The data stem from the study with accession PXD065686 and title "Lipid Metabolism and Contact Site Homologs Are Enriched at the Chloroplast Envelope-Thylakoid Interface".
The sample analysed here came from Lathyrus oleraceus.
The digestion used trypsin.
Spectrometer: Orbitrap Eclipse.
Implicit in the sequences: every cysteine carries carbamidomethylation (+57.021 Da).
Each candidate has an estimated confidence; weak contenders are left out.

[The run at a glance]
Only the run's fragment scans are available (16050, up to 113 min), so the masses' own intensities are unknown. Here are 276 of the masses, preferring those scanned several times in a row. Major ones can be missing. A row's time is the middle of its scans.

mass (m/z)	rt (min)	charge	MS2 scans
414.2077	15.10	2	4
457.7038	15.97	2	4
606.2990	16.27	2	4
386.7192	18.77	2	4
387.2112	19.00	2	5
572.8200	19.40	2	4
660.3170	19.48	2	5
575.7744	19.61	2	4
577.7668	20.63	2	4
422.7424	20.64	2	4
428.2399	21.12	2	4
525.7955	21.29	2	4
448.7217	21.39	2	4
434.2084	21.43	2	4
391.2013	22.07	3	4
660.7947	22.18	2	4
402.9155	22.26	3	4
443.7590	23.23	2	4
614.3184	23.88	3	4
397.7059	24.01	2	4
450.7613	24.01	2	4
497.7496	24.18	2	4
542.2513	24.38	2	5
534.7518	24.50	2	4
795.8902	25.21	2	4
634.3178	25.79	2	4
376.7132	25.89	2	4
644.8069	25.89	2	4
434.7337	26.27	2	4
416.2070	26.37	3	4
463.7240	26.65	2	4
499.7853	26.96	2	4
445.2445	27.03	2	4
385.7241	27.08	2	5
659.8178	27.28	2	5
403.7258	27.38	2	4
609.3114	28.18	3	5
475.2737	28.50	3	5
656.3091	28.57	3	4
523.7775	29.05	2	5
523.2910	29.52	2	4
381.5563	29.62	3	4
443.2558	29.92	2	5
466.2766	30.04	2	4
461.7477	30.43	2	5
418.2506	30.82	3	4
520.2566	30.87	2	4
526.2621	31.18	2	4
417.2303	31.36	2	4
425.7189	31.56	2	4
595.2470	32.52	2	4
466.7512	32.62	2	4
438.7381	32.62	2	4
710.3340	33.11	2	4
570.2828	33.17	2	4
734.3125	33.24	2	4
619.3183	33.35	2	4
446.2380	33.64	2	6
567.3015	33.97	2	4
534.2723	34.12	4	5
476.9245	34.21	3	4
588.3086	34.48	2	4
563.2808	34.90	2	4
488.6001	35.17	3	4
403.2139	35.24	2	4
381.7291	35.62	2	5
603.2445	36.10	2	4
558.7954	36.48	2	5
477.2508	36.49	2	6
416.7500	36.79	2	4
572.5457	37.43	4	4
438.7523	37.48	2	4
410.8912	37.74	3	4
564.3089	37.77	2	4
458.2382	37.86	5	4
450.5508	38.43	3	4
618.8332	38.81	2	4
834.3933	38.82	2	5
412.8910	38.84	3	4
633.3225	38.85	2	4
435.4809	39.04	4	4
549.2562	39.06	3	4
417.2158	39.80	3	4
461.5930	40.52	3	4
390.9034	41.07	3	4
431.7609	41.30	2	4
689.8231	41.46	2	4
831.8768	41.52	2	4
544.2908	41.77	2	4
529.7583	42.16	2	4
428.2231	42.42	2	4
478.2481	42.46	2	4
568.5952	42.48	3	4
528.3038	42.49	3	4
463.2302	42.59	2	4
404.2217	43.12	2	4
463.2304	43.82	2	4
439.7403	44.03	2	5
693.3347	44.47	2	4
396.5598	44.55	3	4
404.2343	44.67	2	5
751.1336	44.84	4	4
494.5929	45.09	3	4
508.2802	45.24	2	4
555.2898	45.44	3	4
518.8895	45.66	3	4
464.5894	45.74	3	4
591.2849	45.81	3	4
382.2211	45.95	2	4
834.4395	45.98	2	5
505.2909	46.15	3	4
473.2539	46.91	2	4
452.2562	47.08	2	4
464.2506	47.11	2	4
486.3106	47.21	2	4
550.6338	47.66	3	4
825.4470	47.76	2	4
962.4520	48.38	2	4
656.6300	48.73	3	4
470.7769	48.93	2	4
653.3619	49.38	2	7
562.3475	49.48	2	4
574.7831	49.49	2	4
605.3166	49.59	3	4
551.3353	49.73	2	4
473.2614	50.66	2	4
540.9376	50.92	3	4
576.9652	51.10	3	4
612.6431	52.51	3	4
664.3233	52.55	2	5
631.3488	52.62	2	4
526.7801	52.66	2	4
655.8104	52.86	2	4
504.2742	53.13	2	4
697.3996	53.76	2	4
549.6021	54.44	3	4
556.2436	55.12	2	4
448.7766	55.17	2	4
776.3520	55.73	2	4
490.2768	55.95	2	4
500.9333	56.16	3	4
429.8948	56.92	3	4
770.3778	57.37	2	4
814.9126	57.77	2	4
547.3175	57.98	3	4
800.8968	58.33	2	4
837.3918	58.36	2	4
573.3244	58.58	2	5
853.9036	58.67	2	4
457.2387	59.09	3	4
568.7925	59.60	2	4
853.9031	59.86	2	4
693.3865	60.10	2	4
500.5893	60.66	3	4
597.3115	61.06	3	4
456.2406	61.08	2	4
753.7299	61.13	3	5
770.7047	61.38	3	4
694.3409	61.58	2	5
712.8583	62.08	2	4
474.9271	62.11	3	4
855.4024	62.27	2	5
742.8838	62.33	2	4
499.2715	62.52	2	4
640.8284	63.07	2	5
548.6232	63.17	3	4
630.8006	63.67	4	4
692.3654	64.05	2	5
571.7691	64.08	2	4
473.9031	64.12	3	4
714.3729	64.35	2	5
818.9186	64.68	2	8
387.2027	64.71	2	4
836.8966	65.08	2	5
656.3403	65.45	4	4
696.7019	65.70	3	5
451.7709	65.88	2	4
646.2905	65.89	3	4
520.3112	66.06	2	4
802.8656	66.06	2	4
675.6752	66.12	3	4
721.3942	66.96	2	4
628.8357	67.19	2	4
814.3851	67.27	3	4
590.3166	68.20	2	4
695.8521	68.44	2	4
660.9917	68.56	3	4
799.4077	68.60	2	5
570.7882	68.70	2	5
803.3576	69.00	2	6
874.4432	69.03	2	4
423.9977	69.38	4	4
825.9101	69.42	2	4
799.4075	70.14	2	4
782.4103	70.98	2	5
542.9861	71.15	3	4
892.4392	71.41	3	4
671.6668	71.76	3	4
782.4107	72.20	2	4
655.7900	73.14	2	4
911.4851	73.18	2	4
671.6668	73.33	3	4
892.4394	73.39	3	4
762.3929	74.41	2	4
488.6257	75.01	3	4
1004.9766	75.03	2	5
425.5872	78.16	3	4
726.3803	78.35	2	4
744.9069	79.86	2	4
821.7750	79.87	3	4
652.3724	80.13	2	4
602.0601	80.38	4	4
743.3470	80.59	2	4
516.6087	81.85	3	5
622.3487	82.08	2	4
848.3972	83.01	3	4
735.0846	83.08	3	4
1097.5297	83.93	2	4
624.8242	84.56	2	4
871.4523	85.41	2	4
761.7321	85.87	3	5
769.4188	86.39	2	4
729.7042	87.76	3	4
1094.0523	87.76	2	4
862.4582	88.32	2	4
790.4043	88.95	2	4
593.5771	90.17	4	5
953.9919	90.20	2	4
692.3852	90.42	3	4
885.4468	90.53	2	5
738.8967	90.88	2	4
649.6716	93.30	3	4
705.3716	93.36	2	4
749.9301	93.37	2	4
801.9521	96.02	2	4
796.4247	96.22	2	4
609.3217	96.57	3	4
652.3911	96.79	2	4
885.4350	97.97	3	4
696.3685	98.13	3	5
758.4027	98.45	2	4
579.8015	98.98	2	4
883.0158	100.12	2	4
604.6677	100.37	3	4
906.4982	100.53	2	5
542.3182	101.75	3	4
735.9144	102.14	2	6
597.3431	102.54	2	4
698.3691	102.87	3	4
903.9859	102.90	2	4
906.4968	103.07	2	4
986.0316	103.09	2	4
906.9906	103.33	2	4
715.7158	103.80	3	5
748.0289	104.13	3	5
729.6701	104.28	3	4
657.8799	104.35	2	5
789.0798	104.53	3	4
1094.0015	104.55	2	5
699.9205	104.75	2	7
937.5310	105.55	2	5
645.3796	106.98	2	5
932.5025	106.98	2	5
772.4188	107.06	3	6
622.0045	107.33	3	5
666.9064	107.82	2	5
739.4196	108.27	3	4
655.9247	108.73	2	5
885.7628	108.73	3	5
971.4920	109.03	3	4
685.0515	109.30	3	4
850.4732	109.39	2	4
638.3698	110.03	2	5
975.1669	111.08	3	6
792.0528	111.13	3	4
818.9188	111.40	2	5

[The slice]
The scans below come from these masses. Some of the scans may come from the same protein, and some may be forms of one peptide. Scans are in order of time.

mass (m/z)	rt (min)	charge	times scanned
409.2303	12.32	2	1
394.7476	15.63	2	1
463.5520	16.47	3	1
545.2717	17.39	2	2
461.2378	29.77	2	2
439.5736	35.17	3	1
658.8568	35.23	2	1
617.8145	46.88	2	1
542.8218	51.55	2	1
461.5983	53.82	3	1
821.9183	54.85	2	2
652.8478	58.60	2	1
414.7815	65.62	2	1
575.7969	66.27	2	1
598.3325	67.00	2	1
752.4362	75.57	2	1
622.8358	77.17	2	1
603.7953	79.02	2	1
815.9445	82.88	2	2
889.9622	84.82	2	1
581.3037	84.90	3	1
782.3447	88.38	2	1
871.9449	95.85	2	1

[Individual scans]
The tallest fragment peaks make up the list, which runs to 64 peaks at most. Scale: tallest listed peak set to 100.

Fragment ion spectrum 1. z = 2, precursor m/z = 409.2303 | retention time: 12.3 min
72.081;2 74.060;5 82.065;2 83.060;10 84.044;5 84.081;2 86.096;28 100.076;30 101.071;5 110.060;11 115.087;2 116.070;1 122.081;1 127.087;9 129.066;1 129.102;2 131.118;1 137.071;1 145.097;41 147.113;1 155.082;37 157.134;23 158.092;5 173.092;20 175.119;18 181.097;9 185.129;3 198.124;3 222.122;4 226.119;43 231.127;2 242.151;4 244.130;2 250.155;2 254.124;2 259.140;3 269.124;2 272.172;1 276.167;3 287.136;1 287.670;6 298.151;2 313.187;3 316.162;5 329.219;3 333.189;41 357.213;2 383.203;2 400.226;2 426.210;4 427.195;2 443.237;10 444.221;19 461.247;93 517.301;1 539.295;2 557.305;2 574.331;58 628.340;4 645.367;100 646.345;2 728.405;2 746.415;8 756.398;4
What it could be: {"ATAIQGTR": 0.99}
Annotated peaks: 645.37 is y6; 461.25 is y4; 574.33 is y5; 226.12 is b3-H2O; 145.10 is a2; 333.19 is y3; 155.08 is b2-H2O; 86.10 is immonium L/I; 157.13 is internal-AI-CO; 173.09 is b2; 444.22 is y4-NH3; 175.12 is y1; 443.24 is y4-H2O; 746.42 is y7; 287.67 is y5^2; 158.09 is y1-NH3; 84.04 is immonium Q-NH3; 101.07 is immonium Q; 316.16 is y3-NH3; 74.06 is immonium T; 242.15 is internal-IQ; 628.34 is y6-NH3; 222.12 is y4-H2O^2; 329.22 is a4; 185.13 is internal-AI; 259.14 is y2-NH3; 276.17 is y2; 313.19 is internal-AIQ; 400.23 is p-H2O^2; 557.31 is y5-NH3; 231.13 is y4^2; 728.41 is y7-H2O; 357.21 is b4; 244.13 is b3; 269.12 is internal-QGT-H2O; 287.14 is internal-QGT

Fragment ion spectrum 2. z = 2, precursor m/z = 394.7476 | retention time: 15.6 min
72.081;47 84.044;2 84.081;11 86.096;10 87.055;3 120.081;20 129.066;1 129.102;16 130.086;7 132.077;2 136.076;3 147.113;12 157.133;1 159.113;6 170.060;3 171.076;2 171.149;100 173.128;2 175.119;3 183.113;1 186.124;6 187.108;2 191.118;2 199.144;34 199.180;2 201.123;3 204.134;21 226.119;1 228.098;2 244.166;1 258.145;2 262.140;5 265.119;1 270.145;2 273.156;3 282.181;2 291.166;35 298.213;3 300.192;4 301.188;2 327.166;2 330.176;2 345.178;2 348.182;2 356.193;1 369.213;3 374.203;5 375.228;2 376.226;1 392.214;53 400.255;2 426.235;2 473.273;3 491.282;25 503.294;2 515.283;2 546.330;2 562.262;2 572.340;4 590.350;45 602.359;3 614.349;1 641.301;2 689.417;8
What it could be: {"VVVVTSGK": 0.99}
Annotated peaks: 171.15 is a2; 392.21 is y4; 72.08 is immonium V; 590.35 is y6; 291.17 is y3; 199.14 is b2; 491.28 is y5; 204.13 is y2; 129.10 is y1-H2O; 147.11 is y1; 84.08 is immonium K-NH3; 689.42 is y7; 130.09 is y1-NH3; 186.12 is y2-H2O; 374.20 is y4-H2O; 300.19 is internal-VVT; 572.34 is y6-H2O; 473.27 is y5-H2O; 201.12 is internal-VT; 273.16 is y3-H2O; 298.21 is b3; 282.18 is internal-VVT-H2O; 187.11 is y2-NH3; 173.13 is internal-VT-CO; 345.18 is internal-VTSG; 183.11 is internal-VT-H2O

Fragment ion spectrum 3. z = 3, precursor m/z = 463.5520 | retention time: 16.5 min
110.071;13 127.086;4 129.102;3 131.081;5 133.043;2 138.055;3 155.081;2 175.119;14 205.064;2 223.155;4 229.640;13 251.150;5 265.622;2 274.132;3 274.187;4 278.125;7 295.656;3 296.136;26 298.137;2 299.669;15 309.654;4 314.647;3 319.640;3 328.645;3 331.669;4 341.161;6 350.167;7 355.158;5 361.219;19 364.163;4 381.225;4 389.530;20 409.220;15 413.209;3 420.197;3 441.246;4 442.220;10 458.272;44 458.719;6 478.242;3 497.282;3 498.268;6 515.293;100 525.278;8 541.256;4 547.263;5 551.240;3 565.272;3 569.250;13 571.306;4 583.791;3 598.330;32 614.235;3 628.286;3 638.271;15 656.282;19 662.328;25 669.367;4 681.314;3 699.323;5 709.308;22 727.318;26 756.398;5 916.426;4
What it could be: {"SAHICSAM(+15.99)GPSVR": 0.99}
Annotated peaks: 515.29 is y5; 458.27 is y4; 598.33 is y6-CH4SO; 296.14 is b3; 727.32 is b7; 662.33 is y6; 709.31 is b7-H2O; 361.22 is y3; 656.28 is b6; 299.67 is y6-CH4SO^2; 638.27 is b6-H2O; 409.22 is b4; 175.12 is y1; 229.64 is y4^2; 569.25 is b5; 110.07 is immonium H; 442.22 is p-CH4SO^3; 278.13 is b3-H2O; 498.27 is y5-NH3; 547.26 is y10^2; 355.16 is b7-H2O^2; 131.08 is a2; 756.40 is y8-CH4SO; 699.32 is a7; 251.15 is internal-HI; 364.16 is b7^2; 916.43 is y9-CH4SO; 223.16 is internal-HI-CO; 669.37 is y7-CH4SO; 541.26 is a5; 441.25 is y4-NH3; 331.67 is y6^2; 274.19 is y2; 127.09 is internal-GP-CO; 381.23 is a4; 319.64 is b6-H2O^2; 551.24 is b5-H2O; 628.29 is a6; 497.28 is y5-H2O; 328.65 is b6^2; 133.04 is immonium C(cam); 155.08 is internal-GP; 205.06 is internal-M(+15.99)G

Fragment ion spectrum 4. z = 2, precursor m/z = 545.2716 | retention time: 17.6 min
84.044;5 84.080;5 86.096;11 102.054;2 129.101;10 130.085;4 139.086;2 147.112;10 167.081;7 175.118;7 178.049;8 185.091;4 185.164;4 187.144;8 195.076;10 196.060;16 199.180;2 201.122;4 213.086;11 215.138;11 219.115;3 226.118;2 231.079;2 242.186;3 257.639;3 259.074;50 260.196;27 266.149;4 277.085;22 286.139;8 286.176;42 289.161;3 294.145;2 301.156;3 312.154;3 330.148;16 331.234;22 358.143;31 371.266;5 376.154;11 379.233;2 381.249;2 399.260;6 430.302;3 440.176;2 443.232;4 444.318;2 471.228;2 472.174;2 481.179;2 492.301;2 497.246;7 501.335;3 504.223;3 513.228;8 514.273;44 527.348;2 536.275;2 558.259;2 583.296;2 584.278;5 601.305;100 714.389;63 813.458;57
What it could be: {"EM(+15.99)VISPQNR": 0.99}
Annotated peaks: 601.31 is y5; 714.39 is y6; 813.46 is y7; 259.07 is b2-H2O; 514.27 is y4; 358.14 is b3-H2O; 277.09 is b2; 86.10 is immonium L/I; 376.15 is b3; 213.09 is b2-CH4SO; 167.08 is internal-SP-H2O; 175.12 is y1; 497.25 is y4-NH3; 584.28 is y5-NH3; 84.04 is immonium E-H2O; 201.12 is internal-IS; 185.09 is internal-SP; 257.64 is y4^2; 289.16 is y2; 312.15 is b3-CH4SO; 301.16 is y5^2; 558.26 is b5-H2O; 471.23 is b4-H2O; 583.30 is y5-H2O; 226.12 is internal-PQ; 102.05 is a1

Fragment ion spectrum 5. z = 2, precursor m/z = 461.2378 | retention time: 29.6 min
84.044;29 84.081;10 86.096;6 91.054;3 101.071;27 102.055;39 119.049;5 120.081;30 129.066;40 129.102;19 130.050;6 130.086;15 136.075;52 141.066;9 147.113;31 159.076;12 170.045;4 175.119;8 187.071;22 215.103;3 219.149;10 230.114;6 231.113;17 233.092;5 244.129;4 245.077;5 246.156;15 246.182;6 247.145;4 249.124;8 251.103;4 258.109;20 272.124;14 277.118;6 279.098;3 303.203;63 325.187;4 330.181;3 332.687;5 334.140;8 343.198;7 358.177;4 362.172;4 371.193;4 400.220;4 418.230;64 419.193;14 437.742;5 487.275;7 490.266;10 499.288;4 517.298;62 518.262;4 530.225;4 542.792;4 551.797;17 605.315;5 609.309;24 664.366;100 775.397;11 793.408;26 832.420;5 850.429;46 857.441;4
What it could be: {"AGEFVDGVK": 0.99}
Annotated peaks: 664.37 is y6; 418.23 is y4; 303.20 is y3; 517.30 is y5; 850.43 is y8; 129.07 is b2; 102.06 is immonium E; 147.11 is y1; 120.08 is immonium F; 84.04 is immonium E-H2O; 101.07 is a2; 793.41 is y7; 187.07 is internal-GE; 258.11 is b3; 129.10 is y1-H2O; 130.09 is y1-NH3; 272.12 is internal-VDG; 419.19 is internal-FVDG; 159.08 is internal-GE-CO; 775.40 is y7-H2O; 219.15 is internal-FV-CO; 84.08 is immonium K-NH3; 334.14 is internal-GEF; 249.12 is internal-EF-CO; 277.12 is internal-EF; 230.11 is a3; 246.18 is y2; 332.69 is y6^2; 832.42 is y8-H2O; 247.15 is internal-FV; 362.17 is internal-FVD; 499.29 is y5-H2O; 400.22 is y4-H2O; 371.19 is internal-VDGV; 215.10 is internal-VD

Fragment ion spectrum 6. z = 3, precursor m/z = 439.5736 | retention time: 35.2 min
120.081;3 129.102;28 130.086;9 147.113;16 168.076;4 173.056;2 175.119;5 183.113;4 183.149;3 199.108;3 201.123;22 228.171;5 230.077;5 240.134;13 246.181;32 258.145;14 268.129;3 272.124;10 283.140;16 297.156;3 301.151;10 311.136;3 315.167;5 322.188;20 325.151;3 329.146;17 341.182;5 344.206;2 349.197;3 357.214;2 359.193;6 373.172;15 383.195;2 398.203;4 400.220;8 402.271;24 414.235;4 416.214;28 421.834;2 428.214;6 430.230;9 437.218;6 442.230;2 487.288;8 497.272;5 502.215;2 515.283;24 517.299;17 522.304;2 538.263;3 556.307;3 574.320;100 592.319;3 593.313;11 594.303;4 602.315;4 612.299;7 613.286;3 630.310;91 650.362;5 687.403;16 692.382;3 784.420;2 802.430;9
What it could be: {"KETGVDLGDGVVK": 0.99}
Annotated peaks: 574.32 is y6; 630.31 is b6; 246.18 is y2; 416.21 is b4; 129.10 is y1-H2O; 402.27 is y4; 515.28 is b5; 329.15 is internal-GDGV; 517.30 is y5; 147.11 is y1; 687.40 is y7; 373.17 is internal-TGVD; 258.15 is b2; 240.13 is b2-H2O; 272.12 is internal-GVD; 802.43 is y8; 130.09 is y1-NH3; 487.29 is a5; 612.30 is b6-H2O; 359.19 is b3; 341.18 is b3-H2O; 497.27 is b5-H2O; 230.08 is internal-GDG; 228.17 is y2-H2O; 398.20 is b4-H2O; 602.32 is a6; 613.29 is b6-NH3; 556.31 is y6-H2O; 784.42 is y8-H2O; 173.06 is internal-GD; 344.21 is y7^2

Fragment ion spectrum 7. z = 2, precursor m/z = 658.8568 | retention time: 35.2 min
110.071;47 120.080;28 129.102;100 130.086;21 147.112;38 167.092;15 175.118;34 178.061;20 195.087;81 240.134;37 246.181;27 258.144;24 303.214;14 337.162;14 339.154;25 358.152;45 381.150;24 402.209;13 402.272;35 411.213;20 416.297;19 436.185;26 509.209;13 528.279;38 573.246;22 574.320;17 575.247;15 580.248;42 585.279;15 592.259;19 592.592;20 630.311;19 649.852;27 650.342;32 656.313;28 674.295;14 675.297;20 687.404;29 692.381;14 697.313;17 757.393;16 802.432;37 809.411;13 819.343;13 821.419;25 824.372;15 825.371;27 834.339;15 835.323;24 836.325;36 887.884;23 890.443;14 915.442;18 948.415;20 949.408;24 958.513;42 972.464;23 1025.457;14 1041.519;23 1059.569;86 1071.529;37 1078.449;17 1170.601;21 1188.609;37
Same neutral mass as scan 6, at another charge and at about the same time. Shared peaks include scan 6's b2, b6, y1, y2, y4, y6, y7 and y8.
What it could be: {"KETGVDLGDGVVK": 0.99}
Annotated peaks: 129.10 is y1-H2O; 1059.57 is y11; 958.51 is y10; 147.11 is y1; 240.13 is b2-H2O; 802.43 is y8; 1071.53 is b11; 1188.61 is y12; 402.27 is y4; 650.34 is p-NH3^2; 687.40 is y7; 246.18 is y2; 649.85 is p-H2O^2; 258.14 is b2; 972.46 is b10; 1170.60 is b12; 130.09 is y1-NH3; 630.31 is b6; 915.44 is b9; 574.32 is y6
Likely co-fragmented peptide: AQHGDAPFAELCTHCEK/3 at m/z 657.62, with 337.16 is b3; 436.19 is y3; 509.21 is b5; 573.25 is y4; 580.25 is b6; 674.30 is y5; 824.37 is b8

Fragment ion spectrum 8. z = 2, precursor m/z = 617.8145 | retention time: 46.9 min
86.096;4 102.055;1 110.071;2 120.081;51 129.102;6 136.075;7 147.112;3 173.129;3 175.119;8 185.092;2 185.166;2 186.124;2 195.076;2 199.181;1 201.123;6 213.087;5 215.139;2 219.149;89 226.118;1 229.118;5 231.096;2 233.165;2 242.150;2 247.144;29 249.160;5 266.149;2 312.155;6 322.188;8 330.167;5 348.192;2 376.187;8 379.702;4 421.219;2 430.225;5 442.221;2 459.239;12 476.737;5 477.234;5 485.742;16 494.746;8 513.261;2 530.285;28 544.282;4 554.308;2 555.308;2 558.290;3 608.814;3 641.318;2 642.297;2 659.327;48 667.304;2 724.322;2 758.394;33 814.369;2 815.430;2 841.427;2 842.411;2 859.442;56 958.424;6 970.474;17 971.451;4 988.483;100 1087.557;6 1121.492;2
What it could be: {"FVETVEAHFR": 0.99}
Annotated peaks: 988.48 is y8; 219.15 is a2; 859.44 is y7; 120.08 is immonium F; 659.33 is y5; 758.39 is y6; 247.14 is b2; 530.29 is y4; 970.47 is y8-H2O; 485.74 is y8-H2O^2; 494.75 is y8^2; 322.19 is y2; 376.19 is b3; 175.12 is y1; 201.12 is internal-TV; 1087.56 is y9; 229.12 is internal-VE; 477.23 is b4; 213.09 is internal-ET-H2O; 430.23 is y7^2; 330.17 is y5^2; 544.28 is y9^2; 971.45 is y8-NH3; 379.70 is y6^2; 173.13 is internal-TV-CO; 558.29 is b5-H2O; 608.81 is p-H2O^2; 641.32 is y5-H2O; 642.30 is y5-NH3; 842.41 is y7-NH3; 442.22 is y3-NH3; 841.43 is y7-H2O; 231.10 is internal-ET; 513.26 is y4-NH3; 421.22 is y7-H2O^2; 348.19 is a3; 110.07 is immonium H; 102.06 is immonium E

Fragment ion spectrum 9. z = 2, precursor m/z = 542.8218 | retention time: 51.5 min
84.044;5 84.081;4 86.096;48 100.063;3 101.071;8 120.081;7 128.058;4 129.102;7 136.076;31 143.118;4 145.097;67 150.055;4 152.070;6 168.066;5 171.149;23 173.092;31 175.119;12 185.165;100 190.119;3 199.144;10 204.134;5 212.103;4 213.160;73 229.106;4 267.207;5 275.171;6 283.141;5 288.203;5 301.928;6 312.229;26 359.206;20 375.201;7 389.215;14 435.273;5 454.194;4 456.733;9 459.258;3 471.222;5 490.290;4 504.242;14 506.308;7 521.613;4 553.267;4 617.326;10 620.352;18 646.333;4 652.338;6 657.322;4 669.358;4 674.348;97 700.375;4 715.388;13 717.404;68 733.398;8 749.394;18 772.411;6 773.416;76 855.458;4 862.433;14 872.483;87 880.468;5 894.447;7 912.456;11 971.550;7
What it could be: {"IVVVGLDNAGK": 0.99}
Annotated peaks: 185.17 is a2; 674.35 is y7; 872.48 is y9; 773.42 is y8; 213.16 is b2; 86.10 is immonium L/I; 312.23 is b3; 171.15 is internal-VV-CO; 389.22 is y4; 504.24 is y5; 199.14 is internal-VV; 617.33 is y6; 129.10 is y1-H2O; 971.55 is y10; 275.17 is y3; 204.13 is y2; 84.08 is immonium K-NH3; 657.32 is y7-NH3; 855.46 is y9-NH3

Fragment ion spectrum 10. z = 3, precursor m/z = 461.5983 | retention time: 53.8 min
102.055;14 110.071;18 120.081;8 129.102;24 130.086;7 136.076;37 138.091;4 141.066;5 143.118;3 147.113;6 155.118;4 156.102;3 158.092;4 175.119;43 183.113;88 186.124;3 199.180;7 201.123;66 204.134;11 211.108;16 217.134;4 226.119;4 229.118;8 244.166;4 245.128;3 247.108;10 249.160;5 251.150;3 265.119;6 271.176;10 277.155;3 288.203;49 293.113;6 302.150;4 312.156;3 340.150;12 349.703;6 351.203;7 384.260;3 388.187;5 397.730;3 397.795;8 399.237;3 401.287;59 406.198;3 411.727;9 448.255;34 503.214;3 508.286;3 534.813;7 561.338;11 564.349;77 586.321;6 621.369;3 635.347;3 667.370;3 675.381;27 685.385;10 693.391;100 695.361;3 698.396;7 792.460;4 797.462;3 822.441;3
What it could be: {"ADKTGIVHLPFGK": 0.99}
Annotated peaks: 448.26 is y4; 129.10 is y1-H2O; 110.07 is immonium H; 561.34 is y5; 204.13 is y2; 685.39 is b7; 411.73 is b8^2; 120.08 is immonium F; 130.09 is y1-NH3; 698.40 is y6; 351.20 is y3; 534.81 is y10^2; 147.11 is y1; 349.70 is y6^2; 586.32 is b6; 186.12 is y2-H2O; 822.44 is b8; 399.24 is y7^2; 508.29 is b10-NH3^2; 797.46 is y7; 667.37 is b7-H2O
Likely co-fragmented peptide: EVEYLLR/2 at m/z 461.26, with 175.12 is y1; 229.12 is b2; 288.20 is y2; 401.29 is y3; 564.35 is y4; 693.39 is y5; 792.46 is y6

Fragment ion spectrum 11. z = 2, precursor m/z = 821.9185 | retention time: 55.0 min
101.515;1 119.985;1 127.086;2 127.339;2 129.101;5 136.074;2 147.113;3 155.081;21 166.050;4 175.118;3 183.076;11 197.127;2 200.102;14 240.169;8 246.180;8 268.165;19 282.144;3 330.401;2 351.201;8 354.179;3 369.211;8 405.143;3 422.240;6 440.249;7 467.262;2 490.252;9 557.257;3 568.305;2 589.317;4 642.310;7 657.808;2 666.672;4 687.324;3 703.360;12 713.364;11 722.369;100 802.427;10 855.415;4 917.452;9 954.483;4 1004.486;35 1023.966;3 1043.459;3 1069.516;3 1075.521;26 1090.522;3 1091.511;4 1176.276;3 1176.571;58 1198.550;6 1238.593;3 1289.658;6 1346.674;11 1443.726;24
What it could be: {"AQPGITASDVNVDEVK": 0.99}
Annotated peaks: 722.37 is y14^2; 1176.57 is y11; 1004.49 is y9; 1075.52 is y10; 1443.73 is y14; 155.08 is internal-PG; 268.17 is internal-PGI; 200.10 is b2; 703.36 is y6; 183.08 is b2-NH3; 713.36 is y14-H2O^2; 1346.67 is y13; 802.43 is y7; 917.45 is y8; 490.25 is y4; 369.21 is internal-PGIT; 246.18 is y2; 440.25 is internal-PGITA; 1289.66 is y12; 129.10 is y1-H2O; 589.32 is y5; 147.11 is y1; 354.18 is b4; 127.09 is internal-PG-CO; 467.26 is b5; 568.31 is b6

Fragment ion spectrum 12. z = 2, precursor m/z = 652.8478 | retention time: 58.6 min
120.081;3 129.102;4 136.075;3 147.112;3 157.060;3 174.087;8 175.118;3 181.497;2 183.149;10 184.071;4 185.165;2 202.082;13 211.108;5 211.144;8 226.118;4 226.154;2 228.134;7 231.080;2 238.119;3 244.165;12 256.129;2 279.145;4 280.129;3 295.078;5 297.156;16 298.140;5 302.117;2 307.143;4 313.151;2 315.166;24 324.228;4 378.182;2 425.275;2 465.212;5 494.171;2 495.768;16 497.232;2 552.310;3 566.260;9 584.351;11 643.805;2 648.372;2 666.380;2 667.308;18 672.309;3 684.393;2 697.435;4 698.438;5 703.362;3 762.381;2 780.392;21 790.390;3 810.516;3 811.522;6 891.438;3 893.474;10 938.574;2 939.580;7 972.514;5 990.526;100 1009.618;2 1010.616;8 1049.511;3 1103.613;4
What it could be: {"NSLPLLTTSACK": 0.99}
Annotated peaks: 990.53 is y9; 315.17 is b3; 780.39 is y7; 667.31 is y6; 495.77 is y9^2; 297.16 is b3-H2O; 202.08 is b2; 183.15 is internal-LP-CO; 893.47 is y8; 566.26 is y5; 174.09 is a2; 211.14 is internal-LP; 465.21 is y4; 298.14 is b3-NH3; 972.51 is y9-H2O; 307.14 is y2; 324.23 is internal-LPL; 129.10 is y1-H2O; 1103.61 is y10; 184.07 is b2-H2O; 147.11 is y1; 552.31 is y10^2; 378.18 is y3; 762.38 is y7-H2O; 425.28 is internal-PLLT

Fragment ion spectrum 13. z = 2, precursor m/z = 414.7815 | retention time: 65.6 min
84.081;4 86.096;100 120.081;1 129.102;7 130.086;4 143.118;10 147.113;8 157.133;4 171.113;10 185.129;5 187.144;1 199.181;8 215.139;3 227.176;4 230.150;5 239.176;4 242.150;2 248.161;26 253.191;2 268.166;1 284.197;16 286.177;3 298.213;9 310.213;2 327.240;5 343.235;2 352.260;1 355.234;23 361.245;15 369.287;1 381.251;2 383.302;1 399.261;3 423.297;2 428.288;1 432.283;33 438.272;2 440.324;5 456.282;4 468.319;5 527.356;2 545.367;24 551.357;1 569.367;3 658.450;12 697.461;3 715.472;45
What it could be: {"LGLIALTK": 0.99}
Annotated peaks: 86.10 is immonium L/I; 715.47 is y7; 432.28 is y4; 248.16 is y2; 545.37 is y5; 355.23 is internal-GLIA; 284.20 is b3; 361.25 is y3; 658.45 is y6; 171.11 is b2; 143.12 is a2; 298.21 is internal-LIA; 199.18 is internal-LI-CO; 147.11 is y1; 129.10 is y1-H2O; 185.13 is internal-IA; 230.15 is y2-H2O; 468.32 is b5; 440.32 is a5; 84.08 is immonium K-NH3; 130.09 is y1-NH3; 157.13 is internal-IA-CO; 227.18 is internal-LI; 286.18 is internal-ALT; 215.14 is internal-LT; 697.46 is y7-H2O; 399.26 is internal-IALT; 343.24 is y3-H2O; 527.36 is y5-H2O; 187.14 is internal-LT-CO; 268.17 is internal-ALT-H2O

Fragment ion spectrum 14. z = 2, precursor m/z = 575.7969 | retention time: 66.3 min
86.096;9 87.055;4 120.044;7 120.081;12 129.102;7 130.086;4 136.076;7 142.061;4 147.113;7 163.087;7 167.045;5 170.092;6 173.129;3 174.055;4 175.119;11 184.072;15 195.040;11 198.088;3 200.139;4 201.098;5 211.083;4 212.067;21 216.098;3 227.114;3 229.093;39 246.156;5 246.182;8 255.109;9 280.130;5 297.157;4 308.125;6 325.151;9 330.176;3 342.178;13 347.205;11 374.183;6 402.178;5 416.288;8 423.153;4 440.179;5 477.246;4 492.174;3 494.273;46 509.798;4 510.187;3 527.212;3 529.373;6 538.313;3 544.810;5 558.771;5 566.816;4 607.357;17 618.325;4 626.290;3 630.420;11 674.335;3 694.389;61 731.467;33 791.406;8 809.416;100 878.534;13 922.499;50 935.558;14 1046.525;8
What it could be: {"NNLDSIFTAR": 0.99}
Annotated peaks: 809.42 is y7; 694.39 is y6; 922.50 is y8; 494.27 is y4; 229.09 is b2; 212.07 is b2-NH3; 607.36 is y5; 342.18 is b3; 120.08 is immonium F; 175.12 is y1; 347.21 is y3; 325.15 is b3-NH3; 86.10 is immonium L/I; 791.41 is y7-H2O; 440.18 is b4-NH3; 201.10 is a2; 246.16 is y2; 211.08 is b2-H2O; 477.25 is y4-NH3; 87.06 is a1; 527.21 is b5-NH3; 330.18 is y3-NH3

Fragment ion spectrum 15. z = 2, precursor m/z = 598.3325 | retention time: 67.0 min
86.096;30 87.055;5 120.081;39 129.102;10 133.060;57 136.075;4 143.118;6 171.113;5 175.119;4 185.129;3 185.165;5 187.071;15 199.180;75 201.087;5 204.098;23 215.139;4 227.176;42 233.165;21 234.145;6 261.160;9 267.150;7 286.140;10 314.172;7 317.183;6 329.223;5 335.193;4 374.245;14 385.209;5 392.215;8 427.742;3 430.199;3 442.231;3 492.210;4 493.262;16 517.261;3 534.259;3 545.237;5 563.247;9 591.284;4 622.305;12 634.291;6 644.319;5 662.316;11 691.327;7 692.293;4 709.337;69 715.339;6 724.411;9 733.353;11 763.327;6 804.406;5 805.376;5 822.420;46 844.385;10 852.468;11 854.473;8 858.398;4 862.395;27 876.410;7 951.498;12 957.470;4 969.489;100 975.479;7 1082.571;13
What it could be: {"ILFLSETGTSK": 0.99}
Annotated peaks: 969.49 is y9; 199.18 is a2; 709.34 is y7; 822.42 is y8; 227.18 is b2; 120.08 is immonium F; 86.10 is immonium L/I; 233.17 is internal-LF-CO; 493.26 is y5; 374.25 is b3; 1082.57 is y10; 622.31 is y6; 129.10 is y1-H2O; 261.16 is internal-LF; 392.22 is y4; 691.33 is y7-H2O; 317.18 is y3-H2O; 234.15 is y2; 804.41 is y8-H2O; 335.19 is y3

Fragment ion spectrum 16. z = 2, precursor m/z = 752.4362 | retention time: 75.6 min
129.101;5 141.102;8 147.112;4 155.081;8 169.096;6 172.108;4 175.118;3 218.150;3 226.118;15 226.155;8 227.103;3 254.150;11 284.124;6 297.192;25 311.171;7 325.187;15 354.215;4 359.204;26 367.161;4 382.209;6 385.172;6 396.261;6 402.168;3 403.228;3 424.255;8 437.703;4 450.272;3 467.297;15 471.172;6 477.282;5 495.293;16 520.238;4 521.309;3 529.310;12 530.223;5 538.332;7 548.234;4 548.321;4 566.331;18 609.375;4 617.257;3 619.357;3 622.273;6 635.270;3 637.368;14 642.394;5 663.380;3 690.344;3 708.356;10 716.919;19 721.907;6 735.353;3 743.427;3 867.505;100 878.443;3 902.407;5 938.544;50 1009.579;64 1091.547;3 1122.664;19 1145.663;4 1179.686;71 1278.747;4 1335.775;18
What it could be: {"APGVGLAAPQIGIPSR": 0.99}
Annotated peaks: 867.51 is y8; 1179.69 is y12; 1009.58 is y10; 938.54 is y9; 359.20 is y3; 297.19 is a4; 716.92 is y15^2; 1122.66 is y11; 566.33 is b7; 1335.78 is y14; 495.29 is b6; 325.19 is b4; 226.12 is b3; 467.30 is a6; 637.37 is b8; 529.31 is y5; 254.15 is internal-PGV; 424.26 is internal-PGVGL; 141.10 is a2; 155.08 is internal-PG; 311.17 is internal-PGVG; 538.33 is a7; 382.21 is b5; 169.10 is b2; 642.39 is y6; 477.28 is b6-H2O; 1145.66 is b13; 548.32 is b7-H2O; 1278.75 is y13; 609.38 is a8; 354.22 is a5; 619.36 is b8-H2O; 175.12 is y1; 743.43 is p-H2O^2

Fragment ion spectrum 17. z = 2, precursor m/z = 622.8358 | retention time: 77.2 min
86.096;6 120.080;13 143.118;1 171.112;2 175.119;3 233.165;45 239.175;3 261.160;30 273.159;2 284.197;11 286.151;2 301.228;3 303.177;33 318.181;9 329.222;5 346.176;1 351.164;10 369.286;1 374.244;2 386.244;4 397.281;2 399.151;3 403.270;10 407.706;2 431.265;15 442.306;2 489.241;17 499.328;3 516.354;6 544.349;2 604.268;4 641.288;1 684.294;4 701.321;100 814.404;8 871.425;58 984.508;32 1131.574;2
What it could be: {"LFIGLPDADQR": 0.99}
Annotated peaks: 701.32 is y6; 871.43 is y8; 233.17 is a2; 303.18 is y2; 984.51 is y9; 261.16 is b2; 489.24 is y4; 431.27 is b4; 120.08 is immonium F; 284.20 is internal-IGL; 351.16 is y6^2; 403.27 is a4; 318.18 is internal-FIG; 814.40 is y7; 86.10 is immonium L/I; 516.35 is a5; 684.29 is y6-NH3; 604.27 is y5; 399.15 is internal-PDAD; 175.12 is y1; 171.11 is internal-IG; 407.71 is y7^2; 374.24 is b3; 1131.57 is y10; 544.35 is b5; 286.15 is y2-NH3; 143.12 is internal-IG-CO

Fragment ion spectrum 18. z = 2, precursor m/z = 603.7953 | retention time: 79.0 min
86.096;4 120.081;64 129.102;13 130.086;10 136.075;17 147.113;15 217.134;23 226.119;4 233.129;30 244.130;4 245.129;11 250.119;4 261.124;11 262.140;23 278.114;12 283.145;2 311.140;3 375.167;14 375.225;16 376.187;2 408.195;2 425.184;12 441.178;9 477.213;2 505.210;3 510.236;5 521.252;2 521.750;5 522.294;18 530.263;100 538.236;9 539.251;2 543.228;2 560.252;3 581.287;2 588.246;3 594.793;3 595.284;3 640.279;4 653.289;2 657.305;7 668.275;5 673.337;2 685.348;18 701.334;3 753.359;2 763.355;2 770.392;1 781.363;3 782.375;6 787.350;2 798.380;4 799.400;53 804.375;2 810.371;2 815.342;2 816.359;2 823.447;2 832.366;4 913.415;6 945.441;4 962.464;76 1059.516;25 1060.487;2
What it could be: {"FPYNYFLDK": 0.99}
Annotated peaks: 530.26 is y8^2; 962.46 is y7; 120.08 is immonium F; 799.40 is y6; 233.13 is internal-PY-CO; 1059.52 is y8; 262.14 is y2; 217.13 is a2; 522.29 is y4; 136.08 is immonium Y; 375.23 is y3; 147.11 is y1; 375.17 is internal-PYN; 129.10 is y1-H2O; 278.11 is internal-YN; 425.18 is internal-NYF; 245.13 is b2; 261.12 is internal-PY; 130.09 is y1-NH3; 441.18 is internal-YNY; 782.38 is y6-NH3; 521.75 is y8-NH3^2; 668.28 is b5-NH3; 86.10 is immonium L/I; 832.37 is b6; 244.13 is y2-H2O; 250.12 is internal-YN-CO; 798.38 is internal-PYNYFL; 594.79 is p-H2O^2; 588.25 is internal-YNYF; 311.14 is internal-YF; 595.28 is p-NH3^2; 505.21 is b4-NH3; 539.25 is internal-YFLD; 804.38 is a6; 283.15 is internal-YF-CO; 408.20 is b3; 376.19 is internal-FLD; 521.25 is y8-H2O^2; 1060.49 is b8; 815.34 is b6-NH3

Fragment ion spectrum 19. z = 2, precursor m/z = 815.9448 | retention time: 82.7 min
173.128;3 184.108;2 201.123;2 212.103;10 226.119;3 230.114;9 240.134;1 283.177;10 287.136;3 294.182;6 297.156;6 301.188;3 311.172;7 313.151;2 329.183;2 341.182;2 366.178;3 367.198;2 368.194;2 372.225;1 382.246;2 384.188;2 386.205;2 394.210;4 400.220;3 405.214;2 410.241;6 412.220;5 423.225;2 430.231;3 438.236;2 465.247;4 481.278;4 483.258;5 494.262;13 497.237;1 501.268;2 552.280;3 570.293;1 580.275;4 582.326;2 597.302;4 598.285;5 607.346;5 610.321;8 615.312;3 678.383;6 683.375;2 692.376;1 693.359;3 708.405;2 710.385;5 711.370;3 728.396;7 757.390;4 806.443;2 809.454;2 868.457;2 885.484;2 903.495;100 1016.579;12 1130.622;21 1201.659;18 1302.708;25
What it could be: {"AGTVTANIPQAIAEFK": 0.99}
Annotated peaks: 903.50 is y8; 1302.71 is y12; 1130.62 is y10; 1201.66 is y11; 494.26 is y4; 1016.58 is y9; 212.10 is b3-H2O; 230.11 is b3; 610.32 is internal-PQAIAE; 311.17 is b4-H2O; 728.40 is b8; 678.38 is y6; 294.18 is y2; 410.24 is internal-IPQA; 297.16 is internal-PQA; 607.35 is y5; 412.22 is b5-H2O; 483.26 is b6-H2O; 710.39 is b8-H2O; 598.29 is b7-NH3; 481.28 is internal-PQAIA; 597.30 is b7-H2O; 711.37 is b8-NH3; 615.31 is b7; 430.23 is b5; 287.14 is internal-TAN; 226.12 is internal-PQ; 400.22 is internal-TANI; 301.19 is a4; 173.13 is internal-TV-CO; 885.48 is y8-H2O; 423.23 is y3; 405.21 is y3-H2O; 201.12 is internal-TV; 329.18 is b4; 501.27 is b6; 806.44 is y7; 386.21 is internal-VTAN

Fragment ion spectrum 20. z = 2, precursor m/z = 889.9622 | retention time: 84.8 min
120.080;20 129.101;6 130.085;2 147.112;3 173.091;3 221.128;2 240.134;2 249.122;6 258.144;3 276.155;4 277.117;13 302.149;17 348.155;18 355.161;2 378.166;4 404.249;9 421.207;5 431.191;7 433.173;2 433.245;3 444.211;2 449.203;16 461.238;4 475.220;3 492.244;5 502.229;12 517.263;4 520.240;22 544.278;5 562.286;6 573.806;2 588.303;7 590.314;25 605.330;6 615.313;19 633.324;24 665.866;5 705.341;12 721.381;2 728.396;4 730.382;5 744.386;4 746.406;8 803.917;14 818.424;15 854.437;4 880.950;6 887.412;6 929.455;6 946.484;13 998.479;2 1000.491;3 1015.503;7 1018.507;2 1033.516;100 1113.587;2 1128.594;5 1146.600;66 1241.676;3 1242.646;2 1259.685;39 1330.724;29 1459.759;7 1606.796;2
What it could be: {"ATFEALISQLDGEKEK": 0.99}
Annotated peaks: 1033.52 is y9; 1146.60 is y10; 1259.69 is y11; 1330.72 is y12; 590.31 is y5; 633.32 is b6; 520.24 is b5; 120.08 is immonium F; 615.31 is b6-H2O; 348.16 is internal-FEA; 302.15 is b3-H2O; 449.20 is b4; 818.42 is y7; 803.92 is y14^2; 277.12 is internal-FE; 946.48 is y8; 502.23 is b5-H2O; 705.34 is y6; 404.25 is y3; 746.41 is b7; 431.19 is b4-H2O; 1459.76 is y13; 1015.50 is y9-H2O; 880.95 is p-H2O^2; 929.46 is y8-NH3; 249.12 is internal-TF; 129.10 is y1-H2O; 605.33 is a6; 492.24 is a5; 730.38 is y13^2; 1128.59 is y10-H2O; 665.87 is y12^2; 421.21 is a4; 378.17 is internal-TFE; 461.24 is internal-FEAL; 854.44 is y15^2; 276.16 is y2; 517.26 is y9^2; 728.40 is b7-H2O; 173.09 is b2; 258.14 is y2-H2O; 147.11 is y1; 1241.68 is y11-H2O; 221.13 is internal-TF-CO; 444.21 is internal-SQLD; 721.38 is y13-H2O^2; 573.81 is y10^2; 1242.65 is y11-NH3; 130.09 is y1-NH3

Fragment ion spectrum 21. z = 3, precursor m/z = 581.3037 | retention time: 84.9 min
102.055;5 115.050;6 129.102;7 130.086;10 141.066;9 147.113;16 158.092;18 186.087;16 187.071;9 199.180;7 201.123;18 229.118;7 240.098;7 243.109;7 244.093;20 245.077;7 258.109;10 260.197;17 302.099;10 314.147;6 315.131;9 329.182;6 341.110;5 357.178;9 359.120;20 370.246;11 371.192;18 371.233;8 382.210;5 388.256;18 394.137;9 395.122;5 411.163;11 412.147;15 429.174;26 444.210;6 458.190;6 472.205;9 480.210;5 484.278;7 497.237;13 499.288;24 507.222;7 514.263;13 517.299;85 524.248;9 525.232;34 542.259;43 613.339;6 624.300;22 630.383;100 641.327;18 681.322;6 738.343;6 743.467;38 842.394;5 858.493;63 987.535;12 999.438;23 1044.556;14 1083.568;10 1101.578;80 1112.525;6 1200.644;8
What it could be: {"NAGADLVGGEDLIEQIK": 0.99}
Annotated peaks: 630.38 is y5; 517.30 is y4; 1101.58 is y10; 858.49 is y7; 542.26 is b6; 743.47 is y6; 525.23 is b6-NH3; 429.17 is b5; 499.29 is y4-H2O; 999.44 is b11; 624.30 is b7-NH3; 244.09 is internal-GAD; 359.12 is internal-GGED; 158.09 is a2; 388.26 is y3; 371.19 is internal-IEQ; 641.33 is b7; 201.12 is internal-DL-CO; 260.20 is y2; 147.11 is y1; 186.09 is b2; 412.15 is b5-NH3; 1044.56 is y9; 514.26 is a6; 987.54 is y8; 370.25 is y3-H2O; 411.16 is b5-H2O; 258.11 is internal-EQ; 302.10 is internal-GED; 130.09 is y1-NH3; 1083.57 is y10-H2O; 187.07 is internal-AD; 357.18 is internal-GADL; 315.13 is internal-AGAD; 524.25 is b6-H2O; 371.23 is y3-NH3; 1200.64 is y11; 240.10 is internal-EQ-H2O; 229.12 is internal-DL; 243.11 is b3; 245.08 is internal-ED; 129.10 is y1-H2O; 484.28 is internal-LIEQ; 681.32 is b8-NH3; 314.15 is b4; 738.34 is b9-NH3; 115.05 is internal-GG; 1112.53 is b12; 102.06 is immonium E

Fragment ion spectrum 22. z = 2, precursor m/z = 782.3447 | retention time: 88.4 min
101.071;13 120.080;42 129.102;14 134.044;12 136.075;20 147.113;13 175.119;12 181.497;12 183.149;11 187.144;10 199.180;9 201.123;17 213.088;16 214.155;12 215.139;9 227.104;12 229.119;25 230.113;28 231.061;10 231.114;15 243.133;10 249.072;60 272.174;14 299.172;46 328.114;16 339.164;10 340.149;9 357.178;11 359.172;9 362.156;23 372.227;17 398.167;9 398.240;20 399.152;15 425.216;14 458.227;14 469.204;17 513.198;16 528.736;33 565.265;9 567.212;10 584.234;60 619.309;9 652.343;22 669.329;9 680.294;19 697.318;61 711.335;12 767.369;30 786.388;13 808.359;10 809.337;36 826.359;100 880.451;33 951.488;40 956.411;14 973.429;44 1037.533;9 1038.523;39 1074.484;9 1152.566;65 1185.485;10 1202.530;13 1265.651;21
What it could be: {"DPDANALEFTQIDD": 0.99}
Annotated peaks: 826.36 is b8; 697.32 is b7; 584.23 is b6; 249.07 is y2; 299.17 is internal-NAL; 973.43 is b9; 120.08 is immonium F; 809.34 is b8-NH3; 230.11 is internal-TQ; 229.12 is internal-ID; 362.16 is y3; 680.29 is b7-NH3; 201.12 is internal-ID-CO; 469.20 is internal-PDANA; 328.11 is b3; 513.20 is b5; 213.09 is b2; 399.15 is b4; 956.41 is b9-NH3; 458.23 is internal-TQID; 101.07 is immonium Q; 1202.53 is b11; 134.04 is y1; 357.18 is internal-QID; 808.36 is b8-H2O; 567.21 is b6-NH3; 231.06 is y2-H2O; 243.13 is internal-LE; 215.14 is internal-LE-CO; 398.17 is internal-PDAN; 1074.48 is b10

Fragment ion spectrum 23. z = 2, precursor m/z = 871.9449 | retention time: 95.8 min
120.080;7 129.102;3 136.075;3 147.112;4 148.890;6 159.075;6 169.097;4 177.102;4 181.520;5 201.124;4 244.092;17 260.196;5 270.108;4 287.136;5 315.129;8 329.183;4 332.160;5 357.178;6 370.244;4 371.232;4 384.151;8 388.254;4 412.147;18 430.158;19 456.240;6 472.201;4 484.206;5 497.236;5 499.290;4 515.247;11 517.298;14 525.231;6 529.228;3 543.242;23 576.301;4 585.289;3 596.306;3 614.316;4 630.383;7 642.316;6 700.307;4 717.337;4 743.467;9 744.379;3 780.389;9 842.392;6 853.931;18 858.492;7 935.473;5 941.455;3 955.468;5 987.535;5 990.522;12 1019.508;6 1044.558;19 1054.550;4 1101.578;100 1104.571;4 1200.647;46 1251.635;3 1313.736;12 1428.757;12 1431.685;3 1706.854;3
Relative to scan 21, this peptide measures about 0.99 Da heavier. Recurring here: scan 21's y4, y5, y6, y7, y8, y9, y10 and y11. Moved by the same mass: scan 21's b3 to 244.09, b4 to 315.13, b5 to 430.16, b6 to 543.24, b7 to 642.32.
What it could be: {"N(+0.98)AGADLVGGEDLIEQIK": 0.99}
Annotated peaks: 1101.58 is y10; 1200.65 is y11; 543.24 is b6; 430.16 is b5; 1044.56 is y9; 412.15 is b5-H2O; 244.09 is b3; 517.30 is y4; 1313.74 is y12; 1428.76 is y13; 515.25 is a6; 743.47 is y6; 315.13 is b4; 630.38 is y5; 858.49 is y7; 159.08 is a2; 357.18 is internal-GADL; 642.32 is b7; 525.23 is b6-H2O; 287.14 is a4; 260.20 is y2; 987.54 is y8; 388.25 is y3; 147.11 is y1; 614.32 is a7; 371.23 is y3-NH3; 499.29 is y4-H2O; 370.24 is y3-H2O; 129.10 is y1-H2O

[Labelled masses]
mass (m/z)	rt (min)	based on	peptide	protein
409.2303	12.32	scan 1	ATAIQGTR	ATP-dependent zinc metalloprotease FTSH 12 (A0A9D4XHG0)
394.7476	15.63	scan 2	VVVVTSGK	Septum site-determining protein minD chloroplastic (A0A9D5GWZ4)
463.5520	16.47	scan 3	SAHICSAM(+15.99)GPSVR	Ribosomal protein (A0A9D4VTE2)
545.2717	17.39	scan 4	EM(+15.99)VISPQNR	ATP-dependent zinc metalloprotease FTSH 12 (A0A9D4XHG0)
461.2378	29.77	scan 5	AGEFVDGVK	ATP-dependent zinc metalloprotease FTSH 12 (A0A9D4XHG0)
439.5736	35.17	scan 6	KETGVDLGDGVVK	ATP-dependent zinc metalloprotease FTSH 12 (A0A9D4XHG0)
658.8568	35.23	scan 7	KETGVDLGDGVVK	ATP-dependent zinc metalloprotease FTSH 12 (A0A9D4XHG0)
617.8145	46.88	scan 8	FVETVEAHFR	Ribosomal protein (A0A9D4VTE2)
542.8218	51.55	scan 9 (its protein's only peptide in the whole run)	IVVVGLDNAGK	ADP-ribosylation factor-like protein 5 (A0A9D4W9A1) (rests on one peptide)
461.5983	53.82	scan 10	ADKTGIVHLPFGK	Ribosomal protein (A0A9D4VTE2)
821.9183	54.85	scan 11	AQPGITASDVNVDEVK	Rieske domain-containing protein (A0A9D5BDL3)
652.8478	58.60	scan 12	NSLPLLTTSACK	Cadmium-induced protein AS8 (A0A9D5ATT0)
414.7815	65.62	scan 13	LGLIALTK	ATP-dependent zinc metalloprotease FTSH 12 (A0A9D4XHG0)
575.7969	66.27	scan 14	NNLDSIFTAR	Uncharacterized protein (A0A9D4W3X8)
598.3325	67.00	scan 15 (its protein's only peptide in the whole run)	ILFLSETGTSK	tRNA 4-demethylwyosine synthase (AdoMet-dependent) (A0A9D4W1X3) (rests on one peptide)
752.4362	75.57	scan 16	APGVGLAAPQIGIPSR	Peptide deformylase (A0A9D4VZQ5)
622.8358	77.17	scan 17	LFIGLPDADQR	ATP-dependent zinc metalloprotease FTSH 12 (A0A9D4XHG0)
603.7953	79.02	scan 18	FPYNYFLDK	ATP-dependent zinc metalloprotease FTSH 12 (A0A9D4XHG0)
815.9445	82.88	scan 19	AGTVTANIPQAIAEFK	Ribosomal protein (A0A9D4VTE2)
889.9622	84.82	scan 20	ATFEALISQLDGEKEK	ATP-dependent zinc metalloprotease FTSH 12 (A0A9D4XHG0)
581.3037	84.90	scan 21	NAGADLVGGEDLIEQIK	Ribosomal protein (A0A9D4VTE2)
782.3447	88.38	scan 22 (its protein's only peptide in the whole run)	DPDANALEFTQIDD	VOC domain-containing protein (A0A9D4XAH5) (rests on one peptide)
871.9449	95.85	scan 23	N(+0.98)AGADLVGGEDLIEQIK	Ribosomal protein (A0A9D4VTE2)

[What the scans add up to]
- Scans 1, 4, 5, 6, 7, 13, 17, 18 and 20: 8 peptides of ATP-dependent zinc metalloprotease FTSH 12 (KIW84_044279, A0A9D4XHG0). These scans cover residues 80-101, 320-327, 342-350, 591-606, 644-654, 841-849 and 851-858 of its 990 residues.
- Scans 3, 8, 10, 19, 21 and 23: 5 peptides of Ribosomal protein (KIW84_074861, A0A9D4VTE2). These scans cover residues 171-180, 222-238, 275-290, 298-310 and 344-356 of its 370 residues.